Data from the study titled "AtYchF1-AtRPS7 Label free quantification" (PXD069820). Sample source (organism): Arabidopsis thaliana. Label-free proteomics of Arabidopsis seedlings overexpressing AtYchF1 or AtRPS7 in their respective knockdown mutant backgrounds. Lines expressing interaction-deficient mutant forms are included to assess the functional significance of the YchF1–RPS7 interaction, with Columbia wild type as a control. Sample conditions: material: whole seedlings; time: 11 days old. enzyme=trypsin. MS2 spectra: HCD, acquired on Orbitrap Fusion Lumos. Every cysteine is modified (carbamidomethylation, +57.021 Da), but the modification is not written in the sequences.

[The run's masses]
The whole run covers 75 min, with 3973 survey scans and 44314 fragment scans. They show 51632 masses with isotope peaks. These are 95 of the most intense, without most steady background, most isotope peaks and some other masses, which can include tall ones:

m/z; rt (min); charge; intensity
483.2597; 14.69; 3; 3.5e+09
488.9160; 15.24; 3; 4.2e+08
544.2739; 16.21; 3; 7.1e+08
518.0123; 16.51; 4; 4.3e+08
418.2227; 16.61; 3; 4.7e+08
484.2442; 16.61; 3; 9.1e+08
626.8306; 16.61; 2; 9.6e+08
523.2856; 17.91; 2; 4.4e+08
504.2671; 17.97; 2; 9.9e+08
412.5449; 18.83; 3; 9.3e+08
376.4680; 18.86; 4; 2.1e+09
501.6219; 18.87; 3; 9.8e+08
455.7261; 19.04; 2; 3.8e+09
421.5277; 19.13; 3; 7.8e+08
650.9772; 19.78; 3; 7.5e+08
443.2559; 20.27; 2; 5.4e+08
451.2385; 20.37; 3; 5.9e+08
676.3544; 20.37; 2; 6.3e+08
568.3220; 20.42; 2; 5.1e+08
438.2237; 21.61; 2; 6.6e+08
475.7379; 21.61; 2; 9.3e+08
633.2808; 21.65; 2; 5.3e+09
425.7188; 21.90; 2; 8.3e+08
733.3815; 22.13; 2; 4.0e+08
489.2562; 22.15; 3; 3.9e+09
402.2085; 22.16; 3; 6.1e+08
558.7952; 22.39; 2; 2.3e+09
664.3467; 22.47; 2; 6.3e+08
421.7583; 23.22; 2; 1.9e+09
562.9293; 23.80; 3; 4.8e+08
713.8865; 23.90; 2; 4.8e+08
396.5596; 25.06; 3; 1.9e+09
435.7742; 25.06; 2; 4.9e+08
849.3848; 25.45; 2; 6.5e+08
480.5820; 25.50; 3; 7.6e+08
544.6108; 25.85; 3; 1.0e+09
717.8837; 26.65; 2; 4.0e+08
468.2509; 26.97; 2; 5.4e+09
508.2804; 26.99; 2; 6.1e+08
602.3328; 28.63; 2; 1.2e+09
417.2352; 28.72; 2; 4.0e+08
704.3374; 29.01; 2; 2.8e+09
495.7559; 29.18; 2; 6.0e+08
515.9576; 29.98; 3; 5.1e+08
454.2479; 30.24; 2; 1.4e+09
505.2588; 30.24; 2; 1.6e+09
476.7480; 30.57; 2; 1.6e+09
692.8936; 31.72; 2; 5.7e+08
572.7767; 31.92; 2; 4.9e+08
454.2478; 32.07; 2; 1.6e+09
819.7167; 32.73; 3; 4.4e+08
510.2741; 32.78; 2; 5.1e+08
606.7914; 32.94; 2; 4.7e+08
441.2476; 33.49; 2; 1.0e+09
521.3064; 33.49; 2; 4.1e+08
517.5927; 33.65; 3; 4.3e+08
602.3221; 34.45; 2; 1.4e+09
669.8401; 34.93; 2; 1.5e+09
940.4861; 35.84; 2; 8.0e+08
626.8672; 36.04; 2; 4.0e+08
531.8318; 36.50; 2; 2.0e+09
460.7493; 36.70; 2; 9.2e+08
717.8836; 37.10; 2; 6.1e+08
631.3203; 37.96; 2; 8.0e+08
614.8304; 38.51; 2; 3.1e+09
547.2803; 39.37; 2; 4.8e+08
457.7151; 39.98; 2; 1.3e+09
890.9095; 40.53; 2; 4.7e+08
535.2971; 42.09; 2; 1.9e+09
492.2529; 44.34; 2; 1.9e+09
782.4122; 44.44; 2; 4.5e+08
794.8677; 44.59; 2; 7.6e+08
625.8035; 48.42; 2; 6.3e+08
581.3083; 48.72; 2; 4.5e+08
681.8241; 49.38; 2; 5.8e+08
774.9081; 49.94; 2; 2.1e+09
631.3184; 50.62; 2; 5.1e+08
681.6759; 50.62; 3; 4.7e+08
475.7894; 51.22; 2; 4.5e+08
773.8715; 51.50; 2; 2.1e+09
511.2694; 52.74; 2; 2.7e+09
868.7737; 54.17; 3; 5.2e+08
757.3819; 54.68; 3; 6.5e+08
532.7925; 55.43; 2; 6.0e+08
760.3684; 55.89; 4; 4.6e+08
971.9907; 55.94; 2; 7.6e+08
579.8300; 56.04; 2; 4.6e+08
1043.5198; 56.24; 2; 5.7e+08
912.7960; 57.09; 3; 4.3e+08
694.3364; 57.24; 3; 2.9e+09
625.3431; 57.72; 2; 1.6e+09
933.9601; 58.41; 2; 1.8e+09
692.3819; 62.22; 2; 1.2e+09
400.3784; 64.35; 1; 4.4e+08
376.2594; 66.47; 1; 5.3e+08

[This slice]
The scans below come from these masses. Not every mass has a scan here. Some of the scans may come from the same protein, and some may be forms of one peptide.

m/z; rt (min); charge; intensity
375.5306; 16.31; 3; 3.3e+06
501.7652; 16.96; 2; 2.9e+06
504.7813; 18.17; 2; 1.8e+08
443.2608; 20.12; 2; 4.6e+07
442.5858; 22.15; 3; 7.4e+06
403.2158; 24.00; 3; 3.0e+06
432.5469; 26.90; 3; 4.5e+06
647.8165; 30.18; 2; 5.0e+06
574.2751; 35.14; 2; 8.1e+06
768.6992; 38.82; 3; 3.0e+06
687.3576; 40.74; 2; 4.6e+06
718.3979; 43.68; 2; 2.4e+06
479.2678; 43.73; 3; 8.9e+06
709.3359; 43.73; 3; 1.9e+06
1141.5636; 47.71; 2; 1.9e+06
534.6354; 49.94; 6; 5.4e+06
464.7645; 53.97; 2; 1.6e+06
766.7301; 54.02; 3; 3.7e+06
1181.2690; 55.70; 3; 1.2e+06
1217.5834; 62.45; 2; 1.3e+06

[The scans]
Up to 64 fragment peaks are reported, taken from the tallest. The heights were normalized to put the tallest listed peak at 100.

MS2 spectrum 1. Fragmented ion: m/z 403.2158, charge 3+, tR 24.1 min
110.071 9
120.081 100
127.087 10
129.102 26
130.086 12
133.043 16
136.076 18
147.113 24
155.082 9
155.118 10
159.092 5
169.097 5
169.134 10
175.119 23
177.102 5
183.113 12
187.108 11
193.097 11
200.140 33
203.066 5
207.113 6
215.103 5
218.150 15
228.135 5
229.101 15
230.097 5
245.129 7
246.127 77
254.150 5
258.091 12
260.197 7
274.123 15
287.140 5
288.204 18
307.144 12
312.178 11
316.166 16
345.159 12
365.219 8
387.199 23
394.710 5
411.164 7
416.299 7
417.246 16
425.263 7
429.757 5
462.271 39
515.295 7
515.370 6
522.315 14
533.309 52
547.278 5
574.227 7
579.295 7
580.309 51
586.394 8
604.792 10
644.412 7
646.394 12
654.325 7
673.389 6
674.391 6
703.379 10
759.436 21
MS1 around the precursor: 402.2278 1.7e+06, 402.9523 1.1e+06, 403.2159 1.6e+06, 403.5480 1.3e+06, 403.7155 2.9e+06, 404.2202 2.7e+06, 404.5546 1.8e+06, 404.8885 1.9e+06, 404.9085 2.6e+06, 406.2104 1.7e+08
Marked peaks:
- 175.119: y1+ +R
- 416.299: y3+ +IK
- 515.370: y4+ +V
- 644.412: y5+ +E
- 759.436: y6+ +D
- 429.757: y7++ +V
- 200.140: y3-NH3++
- 207.113: a2+
- 120.081: imm. F
Potential peptides:
1) FSDVDEVIKR (0.98)
Protein: Aldehyde dehydrogenase family 2 member B4, mitochondrial (ALDH2B4, Q9SU63)

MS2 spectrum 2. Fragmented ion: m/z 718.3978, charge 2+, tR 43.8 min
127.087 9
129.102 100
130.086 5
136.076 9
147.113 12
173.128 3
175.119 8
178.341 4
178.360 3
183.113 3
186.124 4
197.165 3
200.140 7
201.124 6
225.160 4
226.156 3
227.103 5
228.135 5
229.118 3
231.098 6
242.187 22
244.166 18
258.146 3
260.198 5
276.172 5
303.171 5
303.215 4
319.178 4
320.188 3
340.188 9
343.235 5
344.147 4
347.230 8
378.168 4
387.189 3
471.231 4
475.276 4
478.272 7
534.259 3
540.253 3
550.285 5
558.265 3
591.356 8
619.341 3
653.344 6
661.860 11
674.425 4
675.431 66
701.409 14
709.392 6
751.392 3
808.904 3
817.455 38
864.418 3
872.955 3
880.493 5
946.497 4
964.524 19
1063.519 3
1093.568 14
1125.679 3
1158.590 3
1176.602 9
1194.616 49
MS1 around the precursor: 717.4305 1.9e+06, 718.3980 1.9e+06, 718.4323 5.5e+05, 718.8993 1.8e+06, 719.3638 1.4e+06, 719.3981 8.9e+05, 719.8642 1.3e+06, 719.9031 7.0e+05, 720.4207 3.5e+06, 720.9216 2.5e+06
Marked peaks:
- 147.113: y1+ +K
- 260.198: y2+ +I
- 347.230: y3+ +S
- 478.272: y4+ +M
- 591.356: y5+ +L
- 817.455: y7+ +PE
- 964.524: y8+ +F
- 1093.568: y9+ +E
- 1194.616: y10+ +T
- 661.860: y11++ +K
- 242.187: b2+ +LK
- 343.235: b3+ +T
- 619.341: b5+ +EF
- 1176.602: b10+
- 129.102: y1-H2O+
- 130.086: y1-NH3+
- 653.344: y11-NH3++
- 225.160: b2-NH3+
- 1158.590: b10-H2O+
- 709.392: precursor-H2O++
- 340.188: internal-PEL
- 378.168: internal-TEF
- 471.231: internal-PELM
- 558.265: internal-PELMS
Potential peptides:
1) LKTEFPELMSIK (0.99)
Protein: Bifunctional dTDP-4-dehydrorhamnose 3,5-epimerase/dTDP-4-dehydrorhamnose reductase (NRS/ER, Q9LQ04)

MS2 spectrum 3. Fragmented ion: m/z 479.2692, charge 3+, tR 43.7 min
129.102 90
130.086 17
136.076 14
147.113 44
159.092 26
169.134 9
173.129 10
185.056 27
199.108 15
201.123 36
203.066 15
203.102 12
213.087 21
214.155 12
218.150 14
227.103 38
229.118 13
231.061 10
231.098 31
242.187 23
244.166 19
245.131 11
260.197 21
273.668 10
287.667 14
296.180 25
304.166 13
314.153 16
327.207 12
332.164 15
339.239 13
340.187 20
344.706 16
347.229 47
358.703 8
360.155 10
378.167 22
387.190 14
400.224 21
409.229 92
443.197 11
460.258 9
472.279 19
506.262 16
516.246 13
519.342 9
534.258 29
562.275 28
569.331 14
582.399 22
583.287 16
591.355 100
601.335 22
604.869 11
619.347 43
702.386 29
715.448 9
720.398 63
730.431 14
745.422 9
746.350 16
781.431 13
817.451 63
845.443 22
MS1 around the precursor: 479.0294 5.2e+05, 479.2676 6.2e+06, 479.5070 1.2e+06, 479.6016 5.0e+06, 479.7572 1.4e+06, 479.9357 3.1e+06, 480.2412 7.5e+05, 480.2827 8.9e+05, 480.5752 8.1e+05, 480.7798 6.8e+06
The same neutral mass as scan 2, in a different charge state and at about the same time. The peaks in common include scan 2's b2+, b5+, y1+, y2+, y3+, y5+ and y7+.
Marked peaks:
- 147.113: y1+ +K
- 260.197: y2+ +I
- 347.229: y3+ +S
- 591.355: y5+ +LM
- 296.180: y5++
- 720.398: y6+ +E
- 817.451: y7+ +P
- 409.229: y7++
- 242.187: b2+ +LK
- 472.279: b4+ +TE
- 619.347: b5+ +F
- 358.703: b6++ +P
- 845.443: b7+ +E
- 129.102: y1-H2O+
- 130.086: y1-NH3+
- 460.258: y4-H2O+
- 287.667: y5-NH3++
- 702.386: y6-H2O+
- 400.224: y7-H2O++
- 601.335: b5-H2O+
- 173.129: internal-SI-CO
- 199.108: internal-PE-CO
- 201.123: internal-SI
- 203.102: internal-TE-CO
- 213.087: internal-TE-H2O
- 227.103: internal-PE
- 231.098: internal-TE
- 245.131: internal-FP
- 314.153: internal-LMS-H2O
- 332.164: internal-LMS
- 340.187: internal-PEL
- 360.155: internal-TEF-H2O
- 378.167: internal-TEF
- 506.262: internal-KTEF
Potential peptides:
1) LKTEFPELMSIK (0.99)
Protein: Bifunctional dTDP-4-dehydrorhamnose 3,5-epimerase/dTDP-4-dehydrorhamnose reductase (NRS/ER, Q9LQ04)

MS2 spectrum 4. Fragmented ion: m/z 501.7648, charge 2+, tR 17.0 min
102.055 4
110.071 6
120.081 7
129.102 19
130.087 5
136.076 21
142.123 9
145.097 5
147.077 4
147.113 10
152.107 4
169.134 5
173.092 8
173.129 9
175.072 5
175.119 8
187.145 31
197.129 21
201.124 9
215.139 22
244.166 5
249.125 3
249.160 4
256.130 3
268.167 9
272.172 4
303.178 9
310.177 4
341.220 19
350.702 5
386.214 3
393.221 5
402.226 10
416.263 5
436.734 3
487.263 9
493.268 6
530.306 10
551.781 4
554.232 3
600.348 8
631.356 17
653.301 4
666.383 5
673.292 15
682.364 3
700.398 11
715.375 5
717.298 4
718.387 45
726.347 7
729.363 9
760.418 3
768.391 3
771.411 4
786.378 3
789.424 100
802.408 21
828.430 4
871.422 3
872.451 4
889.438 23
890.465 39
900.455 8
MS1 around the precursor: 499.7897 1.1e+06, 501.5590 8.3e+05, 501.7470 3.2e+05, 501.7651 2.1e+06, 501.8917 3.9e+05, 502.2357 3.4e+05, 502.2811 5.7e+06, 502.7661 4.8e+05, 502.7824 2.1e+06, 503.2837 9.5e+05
Marked peaks:
- 175.119: y1+ +R
- 272.172: y2+ +P
- 386.214: y3+ +N
- 487.263: y4+ +T
- 600.348: y5+ +L
- 715.375: y6+ +D
- 802.408: y7+ +S
- 889.438: y8+ +S
- 201.124: b2+ +IS
- 871.422: y8-H2O+
- 173.129: a2+
Potential peptides:
1) ISSDLTNPR (0.99)
Protein: Bifunctional dTDP-4-dehydrorhamnose 3,5-epimerase/dTDP-4-dehydrorhamnose reductase (NRS/ER, Q9LQ04)

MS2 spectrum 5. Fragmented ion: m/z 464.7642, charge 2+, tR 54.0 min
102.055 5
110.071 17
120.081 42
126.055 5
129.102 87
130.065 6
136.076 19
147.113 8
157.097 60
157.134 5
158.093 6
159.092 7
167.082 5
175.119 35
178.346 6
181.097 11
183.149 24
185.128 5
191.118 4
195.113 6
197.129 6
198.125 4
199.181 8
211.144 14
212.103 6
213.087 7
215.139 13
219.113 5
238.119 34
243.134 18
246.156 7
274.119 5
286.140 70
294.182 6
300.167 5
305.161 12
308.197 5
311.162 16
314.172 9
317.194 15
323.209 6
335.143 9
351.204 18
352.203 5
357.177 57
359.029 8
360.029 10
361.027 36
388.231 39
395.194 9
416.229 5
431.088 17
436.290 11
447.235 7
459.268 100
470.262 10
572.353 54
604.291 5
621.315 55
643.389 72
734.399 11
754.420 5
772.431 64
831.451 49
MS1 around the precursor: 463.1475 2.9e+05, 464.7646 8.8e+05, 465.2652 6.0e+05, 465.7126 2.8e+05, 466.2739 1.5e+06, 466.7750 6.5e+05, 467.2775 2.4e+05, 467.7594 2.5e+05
Marked peaks:
- 175.119: y1+ +R
- 246.156: y2+ +A
- 317.194: y3+ +A
- 388.231: y4+ +A
- 459.268: y5+ +A
- 572.353: y6+ +L
- 643.389: y7+ +A
- 772.431: y8+ +E
- 157.097: b1+ +[Carbamyl]-I
- 286.140: b2+ +E
- 357.177: b3+ +A
- 470.262: b4+ +L
- 158.093: y1-NH3+
- 300.167: y3-NH3+
- 129.102: a1+
- 157.134: internal-AL-CO
- 185.128: internal-AL
- 314.172: internal-EAL
- 102.055: imm. E
Potential peptides:
1) [Carbamyl]-IEALAAAAR (0.90)
Protein: Large ribosomal subunit protein uL18c (RPL18, Q9SX68)

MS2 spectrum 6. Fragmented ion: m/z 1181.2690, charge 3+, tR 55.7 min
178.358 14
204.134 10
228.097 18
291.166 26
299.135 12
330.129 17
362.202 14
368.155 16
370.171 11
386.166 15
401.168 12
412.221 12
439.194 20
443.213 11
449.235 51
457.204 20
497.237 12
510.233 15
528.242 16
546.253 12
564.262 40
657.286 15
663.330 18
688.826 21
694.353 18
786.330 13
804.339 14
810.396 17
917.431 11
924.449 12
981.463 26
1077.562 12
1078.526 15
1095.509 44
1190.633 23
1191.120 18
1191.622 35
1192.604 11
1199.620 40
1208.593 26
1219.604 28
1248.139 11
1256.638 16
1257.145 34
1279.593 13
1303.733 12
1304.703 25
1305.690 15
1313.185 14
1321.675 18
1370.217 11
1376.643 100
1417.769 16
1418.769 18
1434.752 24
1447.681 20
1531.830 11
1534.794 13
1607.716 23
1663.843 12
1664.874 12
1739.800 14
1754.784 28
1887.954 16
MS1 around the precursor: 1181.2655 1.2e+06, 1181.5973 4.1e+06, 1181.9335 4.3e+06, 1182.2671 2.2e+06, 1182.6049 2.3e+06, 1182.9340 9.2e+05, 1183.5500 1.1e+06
Marked peaks:
- 204.134: y2+ +GK
- 291.166: y3+ +S
- 362.202: y4+ +A
- 449.235: y5+ +S
- 564.262: y6+ +D
- 663.330: y7+ +V
- 810.396: y8+ +F
- 924.449: y9+ +N
- 981.463: y10+ +G
- 1095.509: y11+ +N
- 1208.593: y12+ +I
- 1321.675: y13+ +L
- 1434.752: y14+ +L
- 1663.843: y16+ +TQ
- 1887.954: y18+ +SH
- 1199.620: y23++
- 1256.638: y24++ +N
- 1313.185: y25++ +I
- 546.253: b7+
- 804.339: b9+ +EE
- 917.431: b10+ +I
- 1191.120: y23-NH3++
- 1248.139: y24-NH3++
- 228.097: b3-H2O+
- 386.166: b5-H2O+
- 457.204: b6-H2O+
- 528.242: b7-H2O+
- 657.286: b8-H2O+
- 786.330: b9-H2O+
- 299.135: internal-NPS
- 330.129: internal-AEE
- 401.168: internal-AAEE
- 412.221: internal-INPS
- 443.213: internal-AEEI
- 1191.622: y23-NH3++ isotope
- 1257.145: y24++ isotope
Potential peptides:
1) GTSSAAAEEIINPSVQVSHTQLLINGNFVDSASGK (0.98)
Protein: Aldehyde dehydrogenase family 2 member B4, mitochondrial (ALDH2B4, Q9SU63)

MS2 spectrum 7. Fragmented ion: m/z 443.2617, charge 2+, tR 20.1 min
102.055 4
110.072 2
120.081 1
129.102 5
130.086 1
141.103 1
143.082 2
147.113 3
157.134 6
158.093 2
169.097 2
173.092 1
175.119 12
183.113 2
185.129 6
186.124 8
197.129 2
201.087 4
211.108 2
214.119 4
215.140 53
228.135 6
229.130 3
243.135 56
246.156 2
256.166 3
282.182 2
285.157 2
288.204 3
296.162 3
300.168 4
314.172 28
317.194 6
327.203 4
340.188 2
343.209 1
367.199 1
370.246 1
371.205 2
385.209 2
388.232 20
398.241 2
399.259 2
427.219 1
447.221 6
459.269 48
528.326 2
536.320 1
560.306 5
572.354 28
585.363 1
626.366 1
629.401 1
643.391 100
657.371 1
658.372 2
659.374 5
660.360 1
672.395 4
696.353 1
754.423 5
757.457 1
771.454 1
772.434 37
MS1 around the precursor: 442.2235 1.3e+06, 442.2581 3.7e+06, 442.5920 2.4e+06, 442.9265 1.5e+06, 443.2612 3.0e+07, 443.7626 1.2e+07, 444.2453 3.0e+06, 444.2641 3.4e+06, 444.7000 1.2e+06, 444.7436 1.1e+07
Relative to scan 5, the neutral mass is about 43.00 Da lighter. Recurring here: that scan's y1+, y2+, y3+, y4+, y5+, y6+, y7+ and y8+. Moved by the same mass: scan 5's b2+ to 243.135, b3+ to 314.172.
Marked peaks:
- 175.119: y1+ +R
- 246.156: y2+ +A
- 317.194: y3+ +A
- 388.232: y4+ +A
- 459.269: y5+ +A
- 572.354: y6+ +L
- 643.391: y7+ +A
- 772.434: y8+ +E
- 243.135: b2+ +IE
- 314.172: b3+ +A
- 158.093: y1-NH3+
- 229.130: y2-NH3+
- 300.168: y3-NH3+
- 371.205: y4-NH3+
- 626.366: y7-NH3+
- 754.423: y8-H2O+
- 296.162: b3-H2O+
- 215.140: a2+
- 143.082: internal-AA
- 157.134: internal-AL-CO
- 173.092: internal-EA-CO
- 185.129: internal-AL
- 201.087: internal-EA
- 214.119: internal-AAA
- 256.166: internal-ALA
- 285.157: internal-AAAA
- 327.203: internal-ALAA
- 385.209: internal-EALA
- 102.055: imm. E
Potential peptides:
1) IEALAAAAR (0.99)
Protein: Large ribosomal subunit protein uL18c (RPL18, Q9SX68)

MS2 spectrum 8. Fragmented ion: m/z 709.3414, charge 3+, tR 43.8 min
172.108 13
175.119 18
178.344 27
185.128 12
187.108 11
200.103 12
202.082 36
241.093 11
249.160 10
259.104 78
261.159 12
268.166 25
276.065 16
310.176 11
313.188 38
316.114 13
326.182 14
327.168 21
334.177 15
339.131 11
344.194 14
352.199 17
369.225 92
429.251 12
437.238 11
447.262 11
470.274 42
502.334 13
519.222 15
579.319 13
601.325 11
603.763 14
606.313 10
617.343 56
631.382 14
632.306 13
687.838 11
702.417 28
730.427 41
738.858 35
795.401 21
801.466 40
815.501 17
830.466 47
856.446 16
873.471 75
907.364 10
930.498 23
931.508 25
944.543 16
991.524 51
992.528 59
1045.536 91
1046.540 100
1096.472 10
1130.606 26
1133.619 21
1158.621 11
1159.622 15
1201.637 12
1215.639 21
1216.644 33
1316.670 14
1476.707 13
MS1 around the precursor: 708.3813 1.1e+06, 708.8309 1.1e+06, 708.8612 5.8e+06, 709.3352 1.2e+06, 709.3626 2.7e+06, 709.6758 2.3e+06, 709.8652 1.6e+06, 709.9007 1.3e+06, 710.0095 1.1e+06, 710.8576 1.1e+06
Marked peaks:
- 502.334: y4+
- 631.382: y5+ +E
- 702.417: y6+ +A
- 815.501: y7+ +L
- 944.543: y8+ +E
- 1130.606: y10+ +GE
- 1201.637: y11+ +A
- 601.325: y11++
- 1316.670: y12+ +D
- 1476.707: y13+ +C
- 738.858: y13++
- 795.401: y14++ +I
- 200.103: b2+ +QA
- 519.222: b5-H2O+
- 632.306: b6-H2O+
- 907.364: b8-H2O+
- 172.108: a2+
Potential peptides:
1) QASSYICDAGEELAELNKK (0.99)
Protein: Zeta-carotene desaturase, chloroplastic/chromoplastic (ZDS1, Q38893)
Probably co-isolated: SNGIDEALFTPPR (2+), giving y1+ 175.119, b2+ 202.082, b3+ 259.104, y3+ 369.225, y4+ 470.274, y5+ 617.343, y6+ 730.427, y7+ 801.466, y9+ 1045.536, y10+ 1158.621, y11+ 1215.639

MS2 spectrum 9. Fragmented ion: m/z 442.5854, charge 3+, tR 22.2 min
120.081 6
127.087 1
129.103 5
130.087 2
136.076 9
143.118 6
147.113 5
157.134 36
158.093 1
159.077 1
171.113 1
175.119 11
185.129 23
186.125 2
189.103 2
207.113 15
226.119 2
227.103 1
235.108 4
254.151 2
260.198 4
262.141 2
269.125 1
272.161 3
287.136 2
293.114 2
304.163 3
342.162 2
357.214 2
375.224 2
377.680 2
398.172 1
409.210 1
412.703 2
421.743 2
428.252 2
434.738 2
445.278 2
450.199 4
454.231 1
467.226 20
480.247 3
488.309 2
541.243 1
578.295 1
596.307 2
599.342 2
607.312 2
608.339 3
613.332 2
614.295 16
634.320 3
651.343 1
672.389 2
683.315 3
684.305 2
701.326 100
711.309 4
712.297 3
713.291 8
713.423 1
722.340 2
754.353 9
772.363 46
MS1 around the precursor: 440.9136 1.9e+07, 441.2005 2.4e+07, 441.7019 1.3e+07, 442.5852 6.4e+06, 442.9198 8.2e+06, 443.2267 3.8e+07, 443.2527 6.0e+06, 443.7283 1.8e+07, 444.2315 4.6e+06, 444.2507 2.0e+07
Marked peaks:
- 147.113: y1+ +K
- 260.198: y2+ +L
- 375.224: y3+ +D
- 488.309: y4+ +I
- 713.423: y6+ +PQ
- 357.214: y6++
- 186.125: b2+ +KG
- 428.252: b4+ +IE
- 613.332: b6+ +QG
- 129.103: y1-H2O+
- 130.087: y1-NH3+
- 599.342: y5-NH3+
- 596.307: b6-NH3+
Potential peptides:
1) KGIEQGPQIDLK (0.90)
Protein: Aldehyde dehydrogenase family 2 member B4, mitochondrial (ALDH2B4, Q9SU63)

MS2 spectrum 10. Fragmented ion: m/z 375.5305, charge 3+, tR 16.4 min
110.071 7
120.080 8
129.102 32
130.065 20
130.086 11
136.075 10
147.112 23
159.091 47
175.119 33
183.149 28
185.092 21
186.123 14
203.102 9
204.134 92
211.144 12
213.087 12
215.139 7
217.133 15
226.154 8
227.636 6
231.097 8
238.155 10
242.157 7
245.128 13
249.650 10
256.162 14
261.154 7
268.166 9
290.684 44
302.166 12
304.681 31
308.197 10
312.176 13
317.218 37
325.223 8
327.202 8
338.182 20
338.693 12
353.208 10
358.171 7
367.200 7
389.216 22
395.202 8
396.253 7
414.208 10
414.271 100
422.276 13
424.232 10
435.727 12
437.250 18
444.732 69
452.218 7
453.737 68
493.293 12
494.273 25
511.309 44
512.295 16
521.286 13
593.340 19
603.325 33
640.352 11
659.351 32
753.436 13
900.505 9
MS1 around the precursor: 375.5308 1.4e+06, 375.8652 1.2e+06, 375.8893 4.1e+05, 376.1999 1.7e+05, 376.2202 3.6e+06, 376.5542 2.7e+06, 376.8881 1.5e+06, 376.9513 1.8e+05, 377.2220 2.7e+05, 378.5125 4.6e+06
Marked peaks: none made
Potential peptides: no reliable match

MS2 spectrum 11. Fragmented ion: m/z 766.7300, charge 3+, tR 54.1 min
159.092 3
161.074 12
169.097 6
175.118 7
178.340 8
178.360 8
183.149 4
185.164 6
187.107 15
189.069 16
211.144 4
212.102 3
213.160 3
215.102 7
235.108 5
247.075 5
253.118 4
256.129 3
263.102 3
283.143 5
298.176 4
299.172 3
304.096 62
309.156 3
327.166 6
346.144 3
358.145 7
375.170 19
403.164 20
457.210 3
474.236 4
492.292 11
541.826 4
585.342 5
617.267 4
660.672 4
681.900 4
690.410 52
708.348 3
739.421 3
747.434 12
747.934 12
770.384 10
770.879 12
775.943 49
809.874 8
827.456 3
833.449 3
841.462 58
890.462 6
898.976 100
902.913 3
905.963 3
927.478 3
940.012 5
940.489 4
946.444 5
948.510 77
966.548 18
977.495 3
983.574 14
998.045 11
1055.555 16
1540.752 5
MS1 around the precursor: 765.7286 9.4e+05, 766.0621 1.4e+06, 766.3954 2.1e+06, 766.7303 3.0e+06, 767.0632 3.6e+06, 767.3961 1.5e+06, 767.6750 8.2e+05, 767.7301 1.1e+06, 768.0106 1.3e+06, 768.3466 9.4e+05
Marked peaks: none made
Potential peptides: not identified

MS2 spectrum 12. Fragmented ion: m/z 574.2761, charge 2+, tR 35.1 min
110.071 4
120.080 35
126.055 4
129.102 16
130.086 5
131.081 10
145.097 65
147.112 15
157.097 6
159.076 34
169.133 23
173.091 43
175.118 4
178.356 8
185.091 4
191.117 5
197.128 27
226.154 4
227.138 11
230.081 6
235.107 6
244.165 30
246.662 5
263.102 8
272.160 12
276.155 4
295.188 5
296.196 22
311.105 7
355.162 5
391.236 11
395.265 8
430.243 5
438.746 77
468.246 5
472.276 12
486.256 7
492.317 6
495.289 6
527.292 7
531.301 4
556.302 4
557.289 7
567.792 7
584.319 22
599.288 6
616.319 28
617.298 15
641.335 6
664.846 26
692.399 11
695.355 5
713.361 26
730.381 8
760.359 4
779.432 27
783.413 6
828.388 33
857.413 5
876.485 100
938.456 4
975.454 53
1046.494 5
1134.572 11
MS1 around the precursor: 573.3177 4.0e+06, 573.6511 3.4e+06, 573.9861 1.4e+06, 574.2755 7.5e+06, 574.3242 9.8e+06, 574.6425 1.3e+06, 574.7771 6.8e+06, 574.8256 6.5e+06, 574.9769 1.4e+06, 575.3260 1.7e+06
Marked peaks:
- 147.112: y1+ +K
- 244.165: y2+ +P
- 430.243: y3+ +W
- 527.292: y4+ +P
- 584.319: y5+ +G
- 713.361: y6+ +E
- 828.388: y7+ +D
- 975.454: y8+ +F
- 1046.494: y9+ +A
- 173.091: b2+ +TA
- 129.102: y1-H2O+
- 130.086: y1-NH3+
- 226.154: y2-H2O+
- 227.138: y2-NH3+
- 695.355: y6-H2O+
- 145.097: a2+
- 120.080: imm. F
Potential peptides:
1) TAFDEGPWPK (0.99)
Protein: Aldehyde dehydrogenase family 2 member B4, mitochondrial (ALDH2B4, Q9SU63)

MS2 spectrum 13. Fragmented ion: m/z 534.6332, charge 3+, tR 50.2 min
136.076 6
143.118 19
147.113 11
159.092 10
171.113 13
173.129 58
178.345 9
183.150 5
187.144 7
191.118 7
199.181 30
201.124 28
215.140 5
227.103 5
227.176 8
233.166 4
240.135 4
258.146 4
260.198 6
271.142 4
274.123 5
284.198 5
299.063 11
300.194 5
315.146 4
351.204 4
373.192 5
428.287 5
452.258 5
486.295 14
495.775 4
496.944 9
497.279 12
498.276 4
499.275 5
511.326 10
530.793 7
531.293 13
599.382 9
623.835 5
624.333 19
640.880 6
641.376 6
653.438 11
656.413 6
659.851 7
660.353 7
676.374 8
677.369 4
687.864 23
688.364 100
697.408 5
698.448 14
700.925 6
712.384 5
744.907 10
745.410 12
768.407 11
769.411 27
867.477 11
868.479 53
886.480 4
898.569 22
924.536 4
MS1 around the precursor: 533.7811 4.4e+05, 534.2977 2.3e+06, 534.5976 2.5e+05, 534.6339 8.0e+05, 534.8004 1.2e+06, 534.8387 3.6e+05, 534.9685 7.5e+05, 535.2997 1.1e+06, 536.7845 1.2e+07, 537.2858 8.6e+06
Marked peaks:
- 530.793: y9++
- 623.835: y10++ +W
- 687.864: y12++ +GA
- 227.176: b2+ +LI
- 284.198: b3+ +G
- 199.181: a2+
- 159.092: imm. W
- 531.293: y9++ isotope
- 624.333: y10++ isotope
- 688.364: y12++ isotope
Potential peptides:
1) LIGAWASPFVMRPR selected as M+1 (0.60)
Protein: Glutathione S-transferase U17 (GSTU17, Q9FUS8), if the peptide is right

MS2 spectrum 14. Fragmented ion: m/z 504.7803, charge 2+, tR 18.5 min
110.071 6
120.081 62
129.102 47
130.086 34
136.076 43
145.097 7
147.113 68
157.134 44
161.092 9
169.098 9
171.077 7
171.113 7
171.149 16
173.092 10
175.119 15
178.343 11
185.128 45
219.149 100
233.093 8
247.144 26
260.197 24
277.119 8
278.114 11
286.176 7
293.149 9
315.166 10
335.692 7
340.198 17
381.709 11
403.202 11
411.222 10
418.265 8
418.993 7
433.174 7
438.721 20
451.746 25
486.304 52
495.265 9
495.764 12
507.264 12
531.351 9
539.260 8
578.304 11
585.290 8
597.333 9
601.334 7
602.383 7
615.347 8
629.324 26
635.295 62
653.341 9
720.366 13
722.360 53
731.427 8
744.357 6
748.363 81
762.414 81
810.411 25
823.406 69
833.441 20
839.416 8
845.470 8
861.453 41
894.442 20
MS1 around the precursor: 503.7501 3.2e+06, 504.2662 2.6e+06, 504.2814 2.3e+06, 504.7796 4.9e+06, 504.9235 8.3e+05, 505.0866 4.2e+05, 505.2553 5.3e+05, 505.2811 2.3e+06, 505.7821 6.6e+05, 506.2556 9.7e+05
Marked peaks:
- 147.113: y1+ +K
- 486.304: y4+ +PNK
- 615.347: y5+ +E
- 762.414: y6+ +F
- 381.709: y6++
- 247.144: b2+ +FV
- 129.102: y1-H2O+
- 130.086: y1-NH3+
- 597.333: y5-H2O+
- 219.149: a2+
- 340.198: internal-PNK
- 120.081: imm. F
Potential peptides:
1) FVFEPNKK (0.98)
Protein: Bifunctional dTDP-4-dehydrorhamnose 3,5-epimerase/dTDP-4-dehydrorhamnose reductase (NRS/ER, Q9LQ04)
Probably co-isolated: LATSGANFAR (2+), giving y1+ 175.119, b2+ 185.128, b3+ 286.176, y4+ 507.264, y5+ 578.304, y7+ 722.360, y8+ 823.406, y9+ 894.442

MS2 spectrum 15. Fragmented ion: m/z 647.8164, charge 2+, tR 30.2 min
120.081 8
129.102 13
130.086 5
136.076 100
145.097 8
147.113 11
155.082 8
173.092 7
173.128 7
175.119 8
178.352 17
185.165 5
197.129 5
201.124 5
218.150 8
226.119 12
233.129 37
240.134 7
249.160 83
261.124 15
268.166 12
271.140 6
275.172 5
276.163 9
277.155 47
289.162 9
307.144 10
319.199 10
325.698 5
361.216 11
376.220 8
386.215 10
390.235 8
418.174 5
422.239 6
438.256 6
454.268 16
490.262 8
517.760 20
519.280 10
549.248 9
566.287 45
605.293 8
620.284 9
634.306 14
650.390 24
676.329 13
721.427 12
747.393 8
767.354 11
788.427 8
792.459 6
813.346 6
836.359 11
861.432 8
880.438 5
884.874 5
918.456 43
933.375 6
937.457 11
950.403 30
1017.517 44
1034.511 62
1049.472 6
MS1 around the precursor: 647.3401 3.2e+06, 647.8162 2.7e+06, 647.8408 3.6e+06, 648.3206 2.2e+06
Marked peaks:
- 147.113: y1+ +K
- 307.144: y2+ +C
- 549.248: y4+ +NQ
- 620.284: y5+ +A
- 767.354: y6+ +F
- 880.438: y7+ +L
- 937.457: y8+ +G
- 1034.511: y9+ +P
- 517.760: y9++
- 566.287: y10++ +P
- 261.124: b2+ +YP
- 129.102: y1-H2O+
- 130.086: y1-NH3+
- 418.174: y3-NH3+
- 233.129: a2+
- 268.166: internal-PGL
- 120.081: imm. F
- 136.076: imm. Y
Potential peptides:
1) YPPGLFANQCK (0.99)
Protein: GPI-anchored protein LLG1 (LLG1, Q9FKT1)

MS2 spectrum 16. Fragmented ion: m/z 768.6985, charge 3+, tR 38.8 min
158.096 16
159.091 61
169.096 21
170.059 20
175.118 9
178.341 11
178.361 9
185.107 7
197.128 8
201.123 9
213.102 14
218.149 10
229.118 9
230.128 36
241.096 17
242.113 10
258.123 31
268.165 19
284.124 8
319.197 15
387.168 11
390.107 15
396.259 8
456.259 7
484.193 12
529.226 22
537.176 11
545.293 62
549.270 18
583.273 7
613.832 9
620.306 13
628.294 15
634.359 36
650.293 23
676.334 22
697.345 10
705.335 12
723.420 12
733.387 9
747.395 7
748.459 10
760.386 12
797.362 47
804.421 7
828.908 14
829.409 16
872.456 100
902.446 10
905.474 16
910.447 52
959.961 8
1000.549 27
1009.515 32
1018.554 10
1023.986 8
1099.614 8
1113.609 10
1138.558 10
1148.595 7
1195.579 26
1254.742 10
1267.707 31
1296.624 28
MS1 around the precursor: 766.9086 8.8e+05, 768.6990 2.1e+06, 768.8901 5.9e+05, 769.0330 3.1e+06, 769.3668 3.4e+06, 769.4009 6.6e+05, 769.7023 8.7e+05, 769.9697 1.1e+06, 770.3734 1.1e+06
Marked peaks:
- 218.149: y2+ +AK
- 319.197: y3+ +T
- 545.293: y5+ +PE
- 676.334: y6+ +M
- 872.456: y8+ +PV
- 1000.549: y9+ +K
- 1099.614: y10+ +V
- 1267.707: y12+ +PA
- 634.359: y12++
- 828.908: y15++ +CND
- 902.446: y16++ +F
- 1023.986: y18++ +EN
- 258.123: b2+ +WA
- 387.168: b3+ +E
- 201.123: y2-NH3+
- 230.128: a2+
- 169.096: internal-PA
- 197.128: internal-PV
- 268.165: internal-PAV
- 284.124: internal-DPA
- 390.107: internal-CND
- 396.259: internal-PAVK
- 537.176: internal-FCND
- 159.091: imm. W
- 829.409: y15++ isotope
Potential peptides:
1) WAENFCNDPAVKPVMPETAK (0.99)
Protein: Glutathione S-transferase U17 (GSTU17, Q9FUS8)

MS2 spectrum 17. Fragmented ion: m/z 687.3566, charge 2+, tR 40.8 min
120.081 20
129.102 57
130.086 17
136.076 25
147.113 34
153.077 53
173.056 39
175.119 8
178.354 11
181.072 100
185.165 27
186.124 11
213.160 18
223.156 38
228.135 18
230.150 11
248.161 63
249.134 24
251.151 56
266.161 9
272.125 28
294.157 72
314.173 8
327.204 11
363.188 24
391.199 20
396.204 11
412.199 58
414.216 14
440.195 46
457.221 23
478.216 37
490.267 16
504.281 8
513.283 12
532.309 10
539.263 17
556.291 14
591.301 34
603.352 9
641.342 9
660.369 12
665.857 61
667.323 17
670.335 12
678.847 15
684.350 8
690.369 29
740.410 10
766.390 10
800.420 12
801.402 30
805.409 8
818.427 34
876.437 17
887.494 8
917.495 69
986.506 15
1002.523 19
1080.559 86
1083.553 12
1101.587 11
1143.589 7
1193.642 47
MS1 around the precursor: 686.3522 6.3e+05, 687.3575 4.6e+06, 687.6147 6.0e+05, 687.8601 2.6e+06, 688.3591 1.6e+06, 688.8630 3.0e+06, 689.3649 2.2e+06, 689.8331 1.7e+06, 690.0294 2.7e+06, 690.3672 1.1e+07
Marked peaks:
- 147.113: y1+ +K
- 248.161: y2+ +T
- 363.188: y3+ +D
- 478.216: y4+ +D
- 591.301: y5+ +I
- 690.369: y6+ +V
- 818.427: y7+ +Q
- 917.495: y8+ +V
- 1080.559: y9+ +Y
- 1193.642: y10+ +L
- 181.072: b1+ +[Carbamyl]-H
- 294.157: b2+ +L
- 457.221: b3+ +Y
- 556.291: b4+ +V
- 684.350: b5+ +Q
- 129.102: y1-H2O+
- 130.086: y1-NH3+
- 230.150: y2-H2O+
- 800.420: y7-H2O+
- 801.402: y7-NH3+
- 667.323: b5-NH3+
- 766.390: b6-NH3+
- 153.077: a1+
- 266.161: a2+
- 678.847: precursor-NH3++
- 185.165: internal-VI-CO
- 213.160: internal-VI
- 228.135: internal-VQ
- 327.204: internal-VQV
- 391.199: internal-YVQ
- 490.267: internal-YVQV
- 504.281: internal-LYVQ
- 136.076: imm. Y
Potential peptides:
1) [Carbamyl]-HLYVQVIDDTK (0.90)
Protein: Large ribosomal subunit protein uL18c (RPL18, Q9SX68)

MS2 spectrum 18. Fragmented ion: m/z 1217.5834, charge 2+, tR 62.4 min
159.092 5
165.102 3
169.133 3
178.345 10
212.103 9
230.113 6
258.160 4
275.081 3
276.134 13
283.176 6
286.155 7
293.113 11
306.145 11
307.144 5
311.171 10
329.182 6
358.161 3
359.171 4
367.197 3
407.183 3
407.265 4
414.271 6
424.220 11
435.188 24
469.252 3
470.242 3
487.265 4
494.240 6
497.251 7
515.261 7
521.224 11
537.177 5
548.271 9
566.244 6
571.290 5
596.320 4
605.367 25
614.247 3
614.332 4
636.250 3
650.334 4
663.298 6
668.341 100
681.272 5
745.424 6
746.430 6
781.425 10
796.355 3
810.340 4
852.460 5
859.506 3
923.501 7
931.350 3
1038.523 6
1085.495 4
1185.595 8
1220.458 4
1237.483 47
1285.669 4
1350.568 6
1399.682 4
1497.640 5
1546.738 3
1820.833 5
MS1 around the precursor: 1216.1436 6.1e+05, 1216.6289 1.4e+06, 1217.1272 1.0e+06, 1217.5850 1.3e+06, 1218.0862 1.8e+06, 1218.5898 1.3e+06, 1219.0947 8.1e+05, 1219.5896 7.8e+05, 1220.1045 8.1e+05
Marked peaks:
- 367.197: y3+ +GYK
- 424.220: y4+ +G
- 571.290: y5+ +F
- 668.341: y6+ +P
- 781.425: y7+ +I
- 852.460: y8+ +A
- 923.501: y9+ +A
- 1038.523: y10+ +D
- 1185.595: y11+ +F
- 1399.682: y13+ +DV
- 1820.833: y16+ +NCF
- 230.113: b3+ +AGT
- 329.182: b4+ +V
- 515.261: b5+ +W
- 614.332: b6+ +V
- 212.103: b3-H2O+
- 311.171: b4-H2O+
- 497.251: b5-H2O+
- 596.320: b6-H2O+
- 487.265: a5+
- 258.160: internal-VW-CO
- 275.081: internal-NC
- 286.155: internal-VW
- 359.171: internal-PFGG
- 537.177: internal-NCFD
- 159.092: imm. W
Potential peptides:
1) AGTVWVNCFDVFDAAIPFGGYK (0.99)
Protein: Aldehyde dehydrogenase family 2 member B4, mitochondrial (ALDH2B4, Q9SU63)

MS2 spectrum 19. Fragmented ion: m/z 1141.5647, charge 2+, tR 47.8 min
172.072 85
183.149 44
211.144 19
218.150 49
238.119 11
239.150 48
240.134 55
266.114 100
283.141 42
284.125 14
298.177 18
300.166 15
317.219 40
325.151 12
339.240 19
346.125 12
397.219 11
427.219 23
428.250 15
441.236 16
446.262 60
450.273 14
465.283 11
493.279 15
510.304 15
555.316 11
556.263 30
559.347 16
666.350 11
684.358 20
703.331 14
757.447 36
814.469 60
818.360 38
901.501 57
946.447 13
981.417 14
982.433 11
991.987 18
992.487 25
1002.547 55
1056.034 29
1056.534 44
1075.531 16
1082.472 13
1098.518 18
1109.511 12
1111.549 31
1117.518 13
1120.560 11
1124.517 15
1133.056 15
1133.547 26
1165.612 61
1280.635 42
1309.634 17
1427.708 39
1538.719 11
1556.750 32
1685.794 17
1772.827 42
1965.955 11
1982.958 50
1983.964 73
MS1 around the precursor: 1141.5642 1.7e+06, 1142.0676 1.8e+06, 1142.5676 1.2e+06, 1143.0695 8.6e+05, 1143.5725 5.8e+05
Marked peaks:
- 218.150: y2+ +AK
- 317.219: y3+ +V
- 446.262: y4+ +E
- 559.347: y5+ +I
- 757.447: y7+ +PT
- 814.469: y8+ +G
- 901.501: y9+ +S
- 1002.547: y10+ +T
- 1165.612: y11+ +Y
- 1280.635: y12+ +D
- 1427.708: y13+ +F
- 1556.750: y14+ +E
- 1685.794: y15+ +E
- 1772.827: y16+ +S
- 1982.958: y18+ +PI
- 991.987: y18++
- 300.166: b2+ +QK[Carbamyl]
- 397.219: b3+ +P
- 510.304: b4+ +I
- 1117.518: b9+
- 428.250: y4-H2O+
- 283.141: b2-NH3+
- 493.279: b4-NH3+
- 1133.056: precursor-NH3++
- 183.149: internal-PI-CO
- 211.144: internal-PI
- 298.177: internal-PIS
- 346.125: internal-SEE
- 427.219: internal-PISE
- 441.236: internal-PTIE
- 556.263: internal-PISEE
- 703.331: internal-PISEEF
- 992.487: y18++ isotope
- 1983.964: y18+ isotope
Potential peptides:
1) QK[Carbamyl]PISEEFDYTSGPTIEVAK (0.60)
2) [Carbamyl]-QKPISEEFDYTSGPTIEVAK (0.30)
Positional isomers that this scan does not fully resolve.
Protein: Large ribosomal subunit protein uL18c (RPL18, Q9SX68)

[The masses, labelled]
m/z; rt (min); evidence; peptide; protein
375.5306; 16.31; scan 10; unassigned; -
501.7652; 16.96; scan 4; ISSDLTNPR; NRS/ER
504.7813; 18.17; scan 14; FVFEPNKK; NRS/ER
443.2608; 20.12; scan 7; IEALAAAAR; RPL18
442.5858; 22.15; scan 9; KGIEQGPQIDLK; ALDH2B4
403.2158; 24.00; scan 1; FSDVDEVIKR; ALDH2B4
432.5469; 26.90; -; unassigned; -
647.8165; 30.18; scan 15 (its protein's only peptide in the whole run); YPPGLFANQCK; LLG1 (rests on one peptide)
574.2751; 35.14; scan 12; TAFDEGPWPK; ALDH2B4
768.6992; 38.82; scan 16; WAENFCNDPAVKPVMPETAK; GSTU17
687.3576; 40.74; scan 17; [Carbamyl]-HLYVQVIDDTK; RPL18
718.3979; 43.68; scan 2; LKTEFPELMSIK; NRS/ER
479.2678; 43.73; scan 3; LKTEFPELMSIK; NRS/ER
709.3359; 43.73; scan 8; QASSYICDAGEELAELNKK; ZDS1
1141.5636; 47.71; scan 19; QK[Carbamyl]PISEEFDYTSGPTIEVAK (site uncertain); RPL18
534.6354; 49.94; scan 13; LIGAWASPFVMRPR selected as M+1 (uncertain); GSTU17, if the peptide is right
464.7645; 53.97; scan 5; [Carbamyl]-IEALAAAAR; RPL18
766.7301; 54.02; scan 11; unassigned; -
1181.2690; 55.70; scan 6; GTSSAAAEEIINPSVQVSHTQLLINGNFVDSASGK; ALDH2B4
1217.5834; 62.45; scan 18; AGTVWVNCFDVFDAAIPFGGYK; ALDH2B4

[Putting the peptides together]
- Scans 1, 6, 9, 12 and 18: 5 peptides of Aldehyde dehydrogenase family 2 member B4, mitochondrial (ALDH2B4, Q9SU63). These scans cover residues 39-73, 106-115, 374-385, 447-456 and 485-506 of its 538 residues.
- Scans 2, 3, 4 and 14: 3 peptides of Bifunctional dTDP-4-dehydrorhamnose 3,5-epimerase/dTDP-4-dehydrorhamnose reductase (NRS/ER, Q9LQ04). These scans cover residues 170-178, 272-283 and 289-296 of its 301 residues.
- Scans 5, 7, 17 and 19: 3 peptides of Large ribosomal subunit protein uL18c (RPL18, Q9SX68). These scans cover residues 85-95, 106-125 and 156-164 of its 170 residues.